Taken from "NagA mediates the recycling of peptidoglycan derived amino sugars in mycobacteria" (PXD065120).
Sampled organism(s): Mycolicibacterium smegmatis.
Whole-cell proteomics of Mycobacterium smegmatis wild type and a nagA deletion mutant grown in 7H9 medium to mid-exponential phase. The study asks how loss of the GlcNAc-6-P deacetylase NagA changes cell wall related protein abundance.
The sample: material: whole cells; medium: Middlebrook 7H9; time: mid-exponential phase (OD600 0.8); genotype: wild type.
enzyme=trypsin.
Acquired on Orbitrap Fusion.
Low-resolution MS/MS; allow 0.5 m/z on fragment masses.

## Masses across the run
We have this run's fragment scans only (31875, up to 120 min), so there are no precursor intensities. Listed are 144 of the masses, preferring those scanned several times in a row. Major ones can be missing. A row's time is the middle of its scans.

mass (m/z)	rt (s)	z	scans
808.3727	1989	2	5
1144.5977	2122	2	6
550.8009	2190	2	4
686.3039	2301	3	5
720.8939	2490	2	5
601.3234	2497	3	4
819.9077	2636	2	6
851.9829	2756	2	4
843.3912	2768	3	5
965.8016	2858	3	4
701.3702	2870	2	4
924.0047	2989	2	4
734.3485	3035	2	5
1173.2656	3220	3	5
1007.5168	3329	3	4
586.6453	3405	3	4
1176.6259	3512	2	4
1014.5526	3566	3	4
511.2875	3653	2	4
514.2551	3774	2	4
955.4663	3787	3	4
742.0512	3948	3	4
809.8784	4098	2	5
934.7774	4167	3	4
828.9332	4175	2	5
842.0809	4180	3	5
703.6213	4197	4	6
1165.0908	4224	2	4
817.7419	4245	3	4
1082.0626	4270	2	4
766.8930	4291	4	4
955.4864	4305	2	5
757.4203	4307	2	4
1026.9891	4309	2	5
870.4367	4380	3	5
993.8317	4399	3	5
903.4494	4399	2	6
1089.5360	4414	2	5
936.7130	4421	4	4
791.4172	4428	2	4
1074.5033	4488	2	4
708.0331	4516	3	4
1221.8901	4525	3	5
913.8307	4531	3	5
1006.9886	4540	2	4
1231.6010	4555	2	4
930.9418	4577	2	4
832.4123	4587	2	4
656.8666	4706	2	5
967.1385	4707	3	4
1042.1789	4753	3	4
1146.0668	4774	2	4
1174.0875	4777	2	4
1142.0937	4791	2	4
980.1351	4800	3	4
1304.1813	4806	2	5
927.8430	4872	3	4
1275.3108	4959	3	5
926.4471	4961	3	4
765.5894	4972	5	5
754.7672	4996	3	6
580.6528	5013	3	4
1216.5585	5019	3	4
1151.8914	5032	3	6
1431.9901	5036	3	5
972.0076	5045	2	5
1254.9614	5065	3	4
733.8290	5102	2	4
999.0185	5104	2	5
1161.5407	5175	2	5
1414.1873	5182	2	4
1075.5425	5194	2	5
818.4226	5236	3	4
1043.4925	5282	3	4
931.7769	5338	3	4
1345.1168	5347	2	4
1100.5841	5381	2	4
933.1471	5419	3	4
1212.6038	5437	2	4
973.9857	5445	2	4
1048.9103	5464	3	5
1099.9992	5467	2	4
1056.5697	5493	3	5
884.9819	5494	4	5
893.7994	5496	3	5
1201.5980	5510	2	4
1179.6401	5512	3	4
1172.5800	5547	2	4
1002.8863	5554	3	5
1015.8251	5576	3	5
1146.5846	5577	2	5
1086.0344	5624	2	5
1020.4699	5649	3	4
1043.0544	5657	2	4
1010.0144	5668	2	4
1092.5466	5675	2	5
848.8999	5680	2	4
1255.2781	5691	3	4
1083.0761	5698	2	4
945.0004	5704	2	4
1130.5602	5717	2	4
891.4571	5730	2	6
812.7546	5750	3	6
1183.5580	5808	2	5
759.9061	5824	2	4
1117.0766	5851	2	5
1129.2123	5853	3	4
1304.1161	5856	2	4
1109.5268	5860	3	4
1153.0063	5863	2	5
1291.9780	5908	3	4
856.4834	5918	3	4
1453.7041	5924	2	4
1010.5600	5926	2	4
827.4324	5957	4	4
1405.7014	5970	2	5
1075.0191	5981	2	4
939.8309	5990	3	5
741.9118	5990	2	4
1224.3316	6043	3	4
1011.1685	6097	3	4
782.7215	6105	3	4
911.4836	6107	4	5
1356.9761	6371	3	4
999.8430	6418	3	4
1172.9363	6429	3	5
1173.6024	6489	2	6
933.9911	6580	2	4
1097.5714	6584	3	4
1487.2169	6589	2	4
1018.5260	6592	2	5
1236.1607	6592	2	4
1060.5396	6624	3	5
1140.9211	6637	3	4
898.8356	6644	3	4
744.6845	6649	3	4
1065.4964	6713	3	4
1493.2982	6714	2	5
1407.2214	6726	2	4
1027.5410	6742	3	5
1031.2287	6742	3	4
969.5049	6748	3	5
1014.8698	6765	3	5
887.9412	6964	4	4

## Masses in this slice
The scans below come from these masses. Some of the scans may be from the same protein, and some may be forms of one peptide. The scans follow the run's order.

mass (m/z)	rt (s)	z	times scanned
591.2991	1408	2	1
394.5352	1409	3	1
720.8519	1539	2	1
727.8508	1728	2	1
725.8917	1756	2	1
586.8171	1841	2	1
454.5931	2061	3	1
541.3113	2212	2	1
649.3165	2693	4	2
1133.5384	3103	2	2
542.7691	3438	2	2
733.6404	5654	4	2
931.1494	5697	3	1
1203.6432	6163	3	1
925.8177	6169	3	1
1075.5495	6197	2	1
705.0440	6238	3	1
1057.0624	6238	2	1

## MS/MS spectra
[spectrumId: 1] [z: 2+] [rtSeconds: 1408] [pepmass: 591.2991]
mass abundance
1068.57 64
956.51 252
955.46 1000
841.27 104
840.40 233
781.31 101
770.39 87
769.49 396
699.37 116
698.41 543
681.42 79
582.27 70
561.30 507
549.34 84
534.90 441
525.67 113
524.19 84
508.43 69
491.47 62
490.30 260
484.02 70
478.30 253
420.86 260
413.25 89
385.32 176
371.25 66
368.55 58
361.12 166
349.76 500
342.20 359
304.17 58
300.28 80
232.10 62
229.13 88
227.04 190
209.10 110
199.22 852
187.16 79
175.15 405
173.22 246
Annotated peaks:
955.46 → y9
199.22 → a2
698.41 → y6
561.30 → y5
349.76 → y6^2
534.90 → y10^2
175.15 → y1
769.49 → y7
342.20 → b3
420.86 → y8^2
490.30 → y4
478.30 → y9^2
956.51 → y9 13C
840.40 → y8
385.32 → a4 or y7^2
361.12 → y3
699.37 → y6 13C
209.10 → b2-18
841.27 → y8 13C
413.25 → b4
770.39 → y7 13C
681.42 → y6-17
582.27 → parent-18^2
1068.57 → y10
491.47 → y4 13C
Likeliest peptide: LIDAAHAEADR
Confidence: 99%

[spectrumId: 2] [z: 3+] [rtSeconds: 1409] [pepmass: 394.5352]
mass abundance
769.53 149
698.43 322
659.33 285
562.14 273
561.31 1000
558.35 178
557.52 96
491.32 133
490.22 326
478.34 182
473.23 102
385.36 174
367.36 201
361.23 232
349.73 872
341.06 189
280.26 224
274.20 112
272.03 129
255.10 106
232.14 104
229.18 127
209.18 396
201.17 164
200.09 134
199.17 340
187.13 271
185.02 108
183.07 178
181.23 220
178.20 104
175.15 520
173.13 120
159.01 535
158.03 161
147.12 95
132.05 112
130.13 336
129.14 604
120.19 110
The same neutral mass as scan 1, in a different charge state and at about the same time. The peaks in common include scan 1's y1, y3, y4, y5, y6, y6^2, y7 and y9^2.
Annotated peaks:
561.31 → y5
349.73 → y6^2
175.15 → y1
209.18 → b2-18
199.17 → a2
490.22 → y4
698.43 → y6
562.14 → y5 13C
361.23 → y3
181.23 → y3^2
478.34 → y9^2
385.36 → y7^2
769.53 → y7
491.32 → y4 13C
473.23 → y4-17
Likeliest peptide: LIDAAHAEADR
Confidence: 99%

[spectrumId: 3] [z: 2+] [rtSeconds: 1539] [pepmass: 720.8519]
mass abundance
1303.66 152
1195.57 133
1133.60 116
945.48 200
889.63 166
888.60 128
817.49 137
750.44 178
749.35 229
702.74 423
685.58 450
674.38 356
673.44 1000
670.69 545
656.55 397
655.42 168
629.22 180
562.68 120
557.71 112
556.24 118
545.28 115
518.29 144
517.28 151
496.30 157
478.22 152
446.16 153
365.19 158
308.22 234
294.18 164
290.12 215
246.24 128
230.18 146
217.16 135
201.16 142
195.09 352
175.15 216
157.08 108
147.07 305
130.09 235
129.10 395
Annotated peaks:
129.10 → y1-18
195.09 → b2
147.07 → y1
308.22 → b3
290.12 → b3-18
945.48 → y9
496.30 → b5
478.22 → b5-18
1303.66 → y13
517.28 → y5
1195.57 → b12
246.24 → y2
1133.60 → y11
Likeliest peptide: HGLSTPDTDEAAVK
Confidence: 99%

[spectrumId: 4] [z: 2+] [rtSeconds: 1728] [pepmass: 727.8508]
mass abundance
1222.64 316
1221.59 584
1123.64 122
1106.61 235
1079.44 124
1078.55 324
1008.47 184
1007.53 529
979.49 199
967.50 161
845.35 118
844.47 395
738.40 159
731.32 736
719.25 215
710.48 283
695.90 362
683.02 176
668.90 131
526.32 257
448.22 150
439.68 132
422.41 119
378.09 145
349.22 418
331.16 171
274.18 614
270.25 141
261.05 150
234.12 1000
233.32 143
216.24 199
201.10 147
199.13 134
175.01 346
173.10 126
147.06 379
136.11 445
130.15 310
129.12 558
Annotated peaks:
234.12 → y2
731.32 → b6
1221.59 → b10
129.12 → y1-18
1007.53 → b8
136.11 → immonium Y
349.22 → y3
844.47 → b7
147.06 → y1
1222.64 → b10 13C
1106.61 → b9
216.24 → y2-18
979.49 → a8
1008.47 → b8 13C
331.16 → y3-18
448.22 → y4
270.25 → b2
845.35 → b7 13C
Likeliest peptide: LRGEC(cam)DIYVDSK
Confidence: 99%

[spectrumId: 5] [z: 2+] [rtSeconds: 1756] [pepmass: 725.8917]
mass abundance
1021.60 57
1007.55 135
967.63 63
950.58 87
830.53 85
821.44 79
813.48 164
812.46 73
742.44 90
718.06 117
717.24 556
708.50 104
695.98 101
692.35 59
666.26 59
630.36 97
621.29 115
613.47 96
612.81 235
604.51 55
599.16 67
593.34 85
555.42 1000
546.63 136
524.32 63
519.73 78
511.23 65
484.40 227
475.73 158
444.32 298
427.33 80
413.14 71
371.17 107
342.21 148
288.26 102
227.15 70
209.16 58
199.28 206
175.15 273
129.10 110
Relative to scan 2, the neutral mass is about 269.19 Da heavier. Shared peaks include scan 2's y1. Shifted by that mass, divided by the ion's charge: that scan's y3 to 630.36 (y5 here), y5 to 830.53 (y7 here), y6 to 967.63 (y8 here), y7^2 to 519.73 (y9^2 here), y9^2 to 612.81 (y11^2 here).
Annotated peaks:
555.42 → y10^2
717.24 → parent-18^2
444.32 → y3
175.15 → y1
612.81 → y11^2
484.40 → b5 or y8^2
199.28 → a2
813.48 → y7-17
342.21 → b3
1007.55 → b10
621.29 → b6
288.26 → y2
630.36 → y5
742.44 → y6-17
950.58 → y8-17
593.34 → a6
830.53 → y7
427.33 → y3-17
821.44 → b8
519.73 → y9^2
812.46 → y7-18
413.14 → b4
227.15 → b2
967.63 → y8
692.35 → b7
209.16 → b2-18
1021.60 → y9-17
Likeliest peptide: LIDAAHAEADRLR
Confidence: 99%

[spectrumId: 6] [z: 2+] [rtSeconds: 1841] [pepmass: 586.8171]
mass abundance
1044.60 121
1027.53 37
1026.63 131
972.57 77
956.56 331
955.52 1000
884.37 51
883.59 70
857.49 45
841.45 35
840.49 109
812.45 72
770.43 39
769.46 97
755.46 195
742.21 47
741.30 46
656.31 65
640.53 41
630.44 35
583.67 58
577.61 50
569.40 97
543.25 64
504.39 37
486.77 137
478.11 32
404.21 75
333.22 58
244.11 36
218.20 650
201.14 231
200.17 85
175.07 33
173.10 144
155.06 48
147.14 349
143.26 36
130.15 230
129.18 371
Annotated peaks:
955.52 → b9
218.20 → y2
129.18 → y1-18
147.14 → y1
956.56 → b9 13C
201.14 → b2
173.10 → a2
486.77 → y9^2
1026.63 → b10
840.49 → b8
769.46 → b7
200.17 → y2-18
972.57 → y9
404.21 → y4
812.45 → a8
883.59 → y8-18
656.31 → b6
543.25 → b5
333.22 → y3
770.43 → b7 13C
1027.53 → b10 13C
244.11 → a3
630.44 → y6
841.45 → b8 13C
Likeliest peptide: AEADRLLADAK
Confidence: 99%

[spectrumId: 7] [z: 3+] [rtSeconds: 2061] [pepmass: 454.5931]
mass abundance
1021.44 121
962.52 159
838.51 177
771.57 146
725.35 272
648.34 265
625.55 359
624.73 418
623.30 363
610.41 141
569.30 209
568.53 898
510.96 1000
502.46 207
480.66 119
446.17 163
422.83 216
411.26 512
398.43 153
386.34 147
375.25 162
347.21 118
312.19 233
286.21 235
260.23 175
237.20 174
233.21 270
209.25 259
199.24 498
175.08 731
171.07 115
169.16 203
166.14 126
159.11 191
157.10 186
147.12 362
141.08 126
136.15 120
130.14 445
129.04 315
Annotated peaks:
510.96 → y9^2
568.53 → y10^2
175.08 → y1
411.26 → y3
199.24 → a2
624.73 → y11^2
623.30 → y5
209.25 → b2-18
312.19 → y2
Likeliest peptide: ILDGLARPDVHR
Confidence: 99%

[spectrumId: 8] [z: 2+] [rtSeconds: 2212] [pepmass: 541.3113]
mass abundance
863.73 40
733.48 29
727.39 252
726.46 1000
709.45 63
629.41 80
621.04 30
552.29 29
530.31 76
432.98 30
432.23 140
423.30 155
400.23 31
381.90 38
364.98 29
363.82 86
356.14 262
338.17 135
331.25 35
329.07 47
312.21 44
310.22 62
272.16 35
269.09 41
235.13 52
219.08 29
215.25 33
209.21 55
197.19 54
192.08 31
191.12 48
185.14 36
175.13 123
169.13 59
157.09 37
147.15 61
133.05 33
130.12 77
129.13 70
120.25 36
Annotated peaks:
726.46 → y6
356.14 → b3
727.39 → y6 13C
423.30 → y7-18^2
432.23 → y7^2
338.17 → b3-18
175.13 → y1
363.82 → y6^2
629.41 → y5
530.31 → y4
709.45 → y6-17
191.12 → a2
157.09 → y1-18
400.23 → y3-17
219.08 → b2
552.29 → b5
Likeliest peptide: FAHPVLLER
Confidence: 99%

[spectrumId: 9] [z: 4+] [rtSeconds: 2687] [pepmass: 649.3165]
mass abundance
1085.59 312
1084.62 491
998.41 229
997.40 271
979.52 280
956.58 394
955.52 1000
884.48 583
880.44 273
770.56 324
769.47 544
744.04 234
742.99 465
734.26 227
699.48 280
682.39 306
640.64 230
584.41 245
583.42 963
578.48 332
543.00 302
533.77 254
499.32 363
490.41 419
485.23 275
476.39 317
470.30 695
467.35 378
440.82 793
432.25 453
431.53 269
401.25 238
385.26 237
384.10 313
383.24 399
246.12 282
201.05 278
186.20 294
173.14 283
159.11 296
Annotated peaks:
955.52 → y9
583.42 → y5
470.30 → y4
884.48 → y8
769.47 → y7
1084.62 → y10
742.99 → y15^2
383.24 → y3
956.58 → y9 13C
499.32 → b9^2
578.48 → y11^2
770.56 → y7 13C
1085.59 → y10 13C
682.39 → y6 or b6
543.00 → y10^2
173.14 → a2
246.12 → y2
979.52 → b9-18
699.48 → y14^2
201.05 → b2
880.44 → b8-18
997.40 → b9
584.41 → y5 13C
Likeliest peptide: EAKEHSESVISGANAEADSVLSHAR
Confidence: 99%

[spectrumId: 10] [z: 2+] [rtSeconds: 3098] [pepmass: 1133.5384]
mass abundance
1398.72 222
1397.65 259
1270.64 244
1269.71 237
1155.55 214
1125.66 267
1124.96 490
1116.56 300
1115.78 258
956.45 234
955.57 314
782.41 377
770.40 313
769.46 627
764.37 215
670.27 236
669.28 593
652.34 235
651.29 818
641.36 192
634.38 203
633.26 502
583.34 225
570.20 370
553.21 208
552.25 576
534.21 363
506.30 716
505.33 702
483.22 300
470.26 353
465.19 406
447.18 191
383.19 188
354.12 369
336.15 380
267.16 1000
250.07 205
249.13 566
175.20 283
Compared with scan 9, this peptide measures about 328.17 Da lighter. Recurring here: that scan's y3, y4, y5, y7 and y9. Moved by the same mass: that scan's b9 to 669.28 (b6 here).
Annotated peaks:
267.16 → b2
651.29 → b6-18
769.46 → y7
669.28 → b6
552.25 → b5-18
249.13 → b2-18
1124.96 → parent-18^2
465.19 → b4-18
336.15 → b3-18
782.41 → b7
570.20 → b5
354.12 → b3
470.26 → y4
955.57 → y9
770.40 → y7 13C
483.22 → b4
175.20 → y1
1397.65 → y14
1269.71 → y12
670.27 → b6 13C
652.34 → b6-18 13C
956.45 → y9 13C
583.34 → y5
1398.72 → y14 13C
764.37 → b7-18
1155.55 → y11
553.21 → b5-18 13C
641.36 → a6
383.19 → y3
Likeliest peptide: EHSESVISGANAEADSVLSHAR
Confidence: 99%

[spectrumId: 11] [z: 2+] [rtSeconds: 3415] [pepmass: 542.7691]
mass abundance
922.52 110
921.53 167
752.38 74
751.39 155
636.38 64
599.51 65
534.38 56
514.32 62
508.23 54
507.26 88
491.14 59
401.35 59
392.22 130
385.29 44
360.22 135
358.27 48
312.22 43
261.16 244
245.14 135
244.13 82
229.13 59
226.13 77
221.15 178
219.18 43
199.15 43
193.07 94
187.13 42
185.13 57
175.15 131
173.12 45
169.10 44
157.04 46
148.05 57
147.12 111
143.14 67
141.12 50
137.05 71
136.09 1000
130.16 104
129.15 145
Annotated peaks:
261.16 → y2
221.15 → b2
921.53 → y8
751.39 → y6
129.15 → y1-18
360.22 → y3
147.12 → y1
922.52 → y8 13C
193.07 → a2
507.26 → y4
244.13 → y2-17
752.38 → y6 13C
636.38 → y5
Likeliest peptide: YGIDEFVNK
Confidence: 99%

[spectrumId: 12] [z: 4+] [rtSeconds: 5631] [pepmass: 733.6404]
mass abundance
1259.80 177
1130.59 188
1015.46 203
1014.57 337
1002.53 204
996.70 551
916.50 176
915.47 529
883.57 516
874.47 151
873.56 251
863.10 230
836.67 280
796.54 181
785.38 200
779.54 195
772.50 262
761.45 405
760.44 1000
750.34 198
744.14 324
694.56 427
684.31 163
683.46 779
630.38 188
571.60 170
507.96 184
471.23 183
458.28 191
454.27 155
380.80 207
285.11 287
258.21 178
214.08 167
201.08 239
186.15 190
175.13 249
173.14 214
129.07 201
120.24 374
Annotated peaks:
760.44 → y7
915.47 → b9
694.56 → y14^2
761.45 → y7 13C
120.24 → immonium F
1014.57 → b10
744.14 → y15^2
836.67 → y17^2
873.56 → y8
175.13 → y1
380.80 → y7^2
1002.53 → y9
1015.46 → b10 13C
779.54 → y16^2
458.28 → b9^2
630.38 → y12^2
1130.59 → y11
507.96 → b10^2
258.21 → a3
1259.80 → y25^2 or y12
916.50 → b9 13C
874.47 → y8 13C
Likeliest peptide: VADKIEAGMVFVNAVGAEGAELPFGGVKR
Confidence: 90%

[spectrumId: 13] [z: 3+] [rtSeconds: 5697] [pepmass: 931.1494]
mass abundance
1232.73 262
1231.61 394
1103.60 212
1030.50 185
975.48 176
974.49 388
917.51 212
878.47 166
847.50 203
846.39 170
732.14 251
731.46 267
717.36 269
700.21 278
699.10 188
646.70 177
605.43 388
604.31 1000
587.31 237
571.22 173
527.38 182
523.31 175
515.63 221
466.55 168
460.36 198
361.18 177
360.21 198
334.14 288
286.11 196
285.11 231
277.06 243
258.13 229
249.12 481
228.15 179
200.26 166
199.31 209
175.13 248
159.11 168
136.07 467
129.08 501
Annotated peaks:
604.31 → y6
129.08 → y1-18
1231.61 → y13
605.43 → y6 13C
974.49 → y10
717.36 → y7
731.46 → b14^2
1232.73 → y13 13C
587.31 → y6-17
285.11 → y3-18
258.13 → a3
917.51 → y9
1103.60 → y11
360.21 → y4
1030.50 → b10
527.38 → b5
228.15 → y2-18
975.48 → y10 13C
846.39 → y8
466.55 → b9^2
Likeliest peptide: VADKIEAGM(ox)VFVNAVGAEGAELPFGGVK
Confidence: 99%

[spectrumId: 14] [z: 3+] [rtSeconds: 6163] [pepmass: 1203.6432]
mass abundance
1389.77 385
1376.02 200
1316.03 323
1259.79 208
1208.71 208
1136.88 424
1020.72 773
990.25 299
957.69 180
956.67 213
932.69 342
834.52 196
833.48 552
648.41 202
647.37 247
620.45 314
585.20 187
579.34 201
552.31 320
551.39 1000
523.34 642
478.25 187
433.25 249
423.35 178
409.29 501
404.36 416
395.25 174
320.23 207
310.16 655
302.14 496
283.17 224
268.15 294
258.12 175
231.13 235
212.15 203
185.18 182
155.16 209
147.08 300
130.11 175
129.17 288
Annotated peaks:
551.39 → b5
310.16 → y2
409.29 → y3
404.36 → b4
1316.03 → b24^2
552.31 → b5 13C
147.08 → y1
990.25 → y17^2
129.17 → y1-18 or b3^2
579.34 → y5
Likeliest peptide: KGAFFPPAVLTGVTEDNPVYRQELFGPVAVVYK
Confidence: 90%

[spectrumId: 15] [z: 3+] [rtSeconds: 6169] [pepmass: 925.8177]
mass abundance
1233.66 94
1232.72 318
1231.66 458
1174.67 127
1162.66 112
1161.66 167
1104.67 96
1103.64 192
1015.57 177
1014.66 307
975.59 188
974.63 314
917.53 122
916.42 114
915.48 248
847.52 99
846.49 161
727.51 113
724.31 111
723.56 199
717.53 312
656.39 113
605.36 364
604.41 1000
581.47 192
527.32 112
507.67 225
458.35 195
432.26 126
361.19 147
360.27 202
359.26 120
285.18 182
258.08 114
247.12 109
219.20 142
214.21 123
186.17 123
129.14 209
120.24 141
Compared with scan 13, this peptide measures about 16.00 Da lighter. Recurring here: that scan's y4, y6, y7, y8, y9, y10, y11 and y13. Shifted by that mass, divided by the ion's charge: that scan's b9^2 to 458.35, b10 to 1014.66, b14^2 to 723.56.
Annotated peaks:
604.41 → y6
1231.66 → y13
605.36 → y6 13C
1232.72 → y13 13C
974.63 → y10
717.53 → y7
1014.66 → b10
915.48 → b9
129.14 → y1-18
360.27 → y4
723.56 → b14^2
458.35 → b9^2
581.47 → b11^2
1103.64 → y11
975.59 → y10 13C
285.18 → y3-18
1015.57 → b10 13C
1161.66 → b11
846.49 → y8
120.24 → immonium F
1174.67 → y12
917.53 → y9
359.26 → y7^2
916.42 → b9 13C
727.51 → b7
656.39 → b6
1162.66 → b11 13C
527.32 → b5
847.52 → y8 13C
1104.67 → y11 13C
Likeliest peptide: VADKIEAGMVFVNAVGAEGAELPFGGVK
Confidence: 99%

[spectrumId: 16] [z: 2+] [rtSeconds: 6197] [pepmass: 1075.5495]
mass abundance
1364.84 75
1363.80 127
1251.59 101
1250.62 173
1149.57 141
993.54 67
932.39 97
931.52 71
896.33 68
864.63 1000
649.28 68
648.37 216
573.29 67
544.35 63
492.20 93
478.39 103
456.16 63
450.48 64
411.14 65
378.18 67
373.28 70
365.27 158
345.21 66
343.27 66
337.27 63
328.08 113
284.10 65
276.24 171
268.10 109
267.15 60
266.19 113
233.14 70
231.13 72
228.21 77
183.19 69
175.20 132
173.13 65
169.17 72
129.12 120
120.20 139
Annotated peaks:
864.63 → y16^2
648.37 → y5
1250.62 → y11
276.24 → b3
1149.57 → y10
120.20 → immonium F
175.20 → y1
1363.80 → y12
129.12 → b2
1251.59 → y11 13C
492.20 → a5
1364.84 → y12 13C
649.28 → y5 13C
993.54 → y8
Likeliest peptide: GAFFPPAVLTGVTEDNPVYR
Confidence: 90%

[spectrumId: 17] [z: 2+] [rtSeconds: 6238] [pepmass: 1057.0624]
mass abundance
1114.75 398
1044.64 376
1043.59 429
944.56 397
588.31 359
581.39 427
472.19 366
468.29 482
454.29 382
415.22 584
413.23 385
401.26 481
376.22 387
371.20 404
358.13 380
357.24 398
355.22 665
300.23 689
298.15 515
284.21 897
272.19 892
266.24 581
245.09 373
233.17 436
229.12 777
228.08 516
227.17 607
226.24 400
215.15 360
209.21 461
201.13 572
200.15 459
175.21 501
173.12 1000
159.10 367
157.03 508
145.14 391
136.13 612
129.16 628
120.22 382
Annotated peaks:
173.12 → b2
284.21 → y2
272.19 → b3
355.22 → y3
129.16 → y1-18
136.13 → immonium Y
468.29 → y4
401.26 → b4
1043.59 → y9
581.39 → y5
1114.75 → y10
944.56 → y8
145.14 → a2
454.29 → b5-18
472.19 → b5
Likeliest peptide: TAVEADLADLAVYEALLAHK
Confidence: 98%

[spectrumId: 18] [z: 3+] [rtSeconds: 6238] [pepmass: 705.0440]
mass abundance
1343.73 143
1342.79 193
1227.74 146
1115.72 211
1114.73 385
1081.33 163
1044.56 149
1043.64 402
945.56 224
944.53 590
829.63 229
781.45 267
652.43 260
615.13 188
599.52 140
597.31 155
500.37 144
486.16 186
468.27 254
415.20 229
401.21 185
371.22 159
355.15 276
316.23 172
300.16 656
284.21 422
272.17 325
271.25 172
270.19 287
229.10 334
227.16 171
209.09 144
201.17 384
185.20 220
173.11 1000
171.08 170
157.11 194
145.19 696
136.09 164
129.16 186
The same neutral mass as scan 17, at another charge and at about the same time. The peaks in common include that scan's b3, b4, y2, y3, y4, y8, y9 and y10.
Annotated peaks:
173.11 → b2
145.19 → a2
944.53 → y8
284.21 → y2
1043.64 → y9
1114.73 → y10
201.17 → b4^2
272.17 → b3
355.15 → y3
781.45 → y7
652.43 → y6
468.27 → y4
945.56 → y8 13C
1115.72 → y10 13C
1342.79 → y12
129.16 → y1-18
401.21 → b4
136.09 → immonium Y
1044.56 → y9 13C
1227.74 → y11
500.37 → b10^2
1343.73 → y12 13C
Likeliest peptide: TAVEADLADLAVYEALLAHK
Confidence: 99%

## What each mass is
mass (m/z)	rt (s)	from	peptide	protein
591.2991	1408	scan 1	LIDAAHAEADR	Cell division initiation protein (A0QV18)
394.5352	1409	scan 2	LIDAAHAEADR	Cell division initiation protein (A0QV18)
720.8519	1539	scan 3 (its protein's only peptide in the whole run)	HGLSTPDTDEAAVK	Lactose phosphotransferase system repressor (I7FVI4) (rests on one peptide)
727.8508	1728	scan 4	LRGEC(cam)DIYVDSK	Cell division initiation protein (A0QV18)
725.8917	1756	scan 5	LIDAAHAEADRLR	Cell division initiation protein (A0QV18)
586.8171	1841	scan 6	AEADRLLADAK	Cell division initiation protein (A0QV18)
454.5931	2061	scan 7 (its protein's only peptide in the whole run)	ILDGLARPDVHR	Rv3651-like N-terminal domain-containing protein (I7GA71) (rests on one peptide)
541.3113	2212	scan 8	FAHPVLLER	DUF3071 domain-containing protein (I7FL03)
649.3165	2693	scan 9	EAKEHSESVISGANAEADSVLSHAR	Cell division initiation protein (A0QV18)
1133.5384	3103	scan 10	EHSESVISGANAEADSVLSHAR	Cell division initiation protein (A0QV18)
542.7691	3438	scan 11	YGIDEFVNK	[NADP+] succinate-semialdehyde dehydrogenase (A0R678)
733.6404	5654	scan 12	VADKIEAGMVFVNAVGAEGAELPFGGVKR	[NADP+] succinate-semialdehyde dehydrogenase (A0R678)
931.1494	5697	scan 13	VADKIEAGM(ox)VFVNAVGAEGAELPFGGVK	[NADP+] succinate-semialdehyde dehydrogenase (A0R678)
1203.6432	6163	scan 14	KGAFFPPAVLTGVTEDNPVYRQELFGPVAVVYK	[NADP+] succinate-semialdehyde dehydrogenase (A0R678)
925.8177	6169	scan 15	VADKIEAGMVFVNAVGAEGAELPFGGVK	[NADP+] succinate-semialdehyde dehydrogenase (A0R678)
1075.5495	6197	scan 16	GAFFPPAVLTGVTEDNPVYR	[NADP+] succinate-semialdehyde dehydrogenase (A0R678)
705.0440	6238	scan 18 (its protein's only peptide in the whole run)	TAVEADLADLAVYEALLAHK	DUF5319 domain-containing protein (I7F8Z3) (rests on one peptide)
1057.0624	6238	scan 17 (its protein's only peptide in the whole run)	TAVEADLADLAVYEALLAHK	DUF5319 domain-containing protein (I7F8Z3) (rests on one peptide)

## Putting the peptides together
- Scans 1, 2, 4, 5, 6, 9 and 10: 6 peptides of Cell division initiation protein (MSMEG_2416, A0QV18). These scans cover residues 65-100 and 189-211 of its 245 residues.
- Scans 11, 12, 13, 14, 15 and 16: 5 peptides of [NADP+] succinate-semialdehyde dehydrogenase (MSMEG_6452, A0R678). These scans cover residues 332-364, 397-425 and 435-443 of its 450 residues.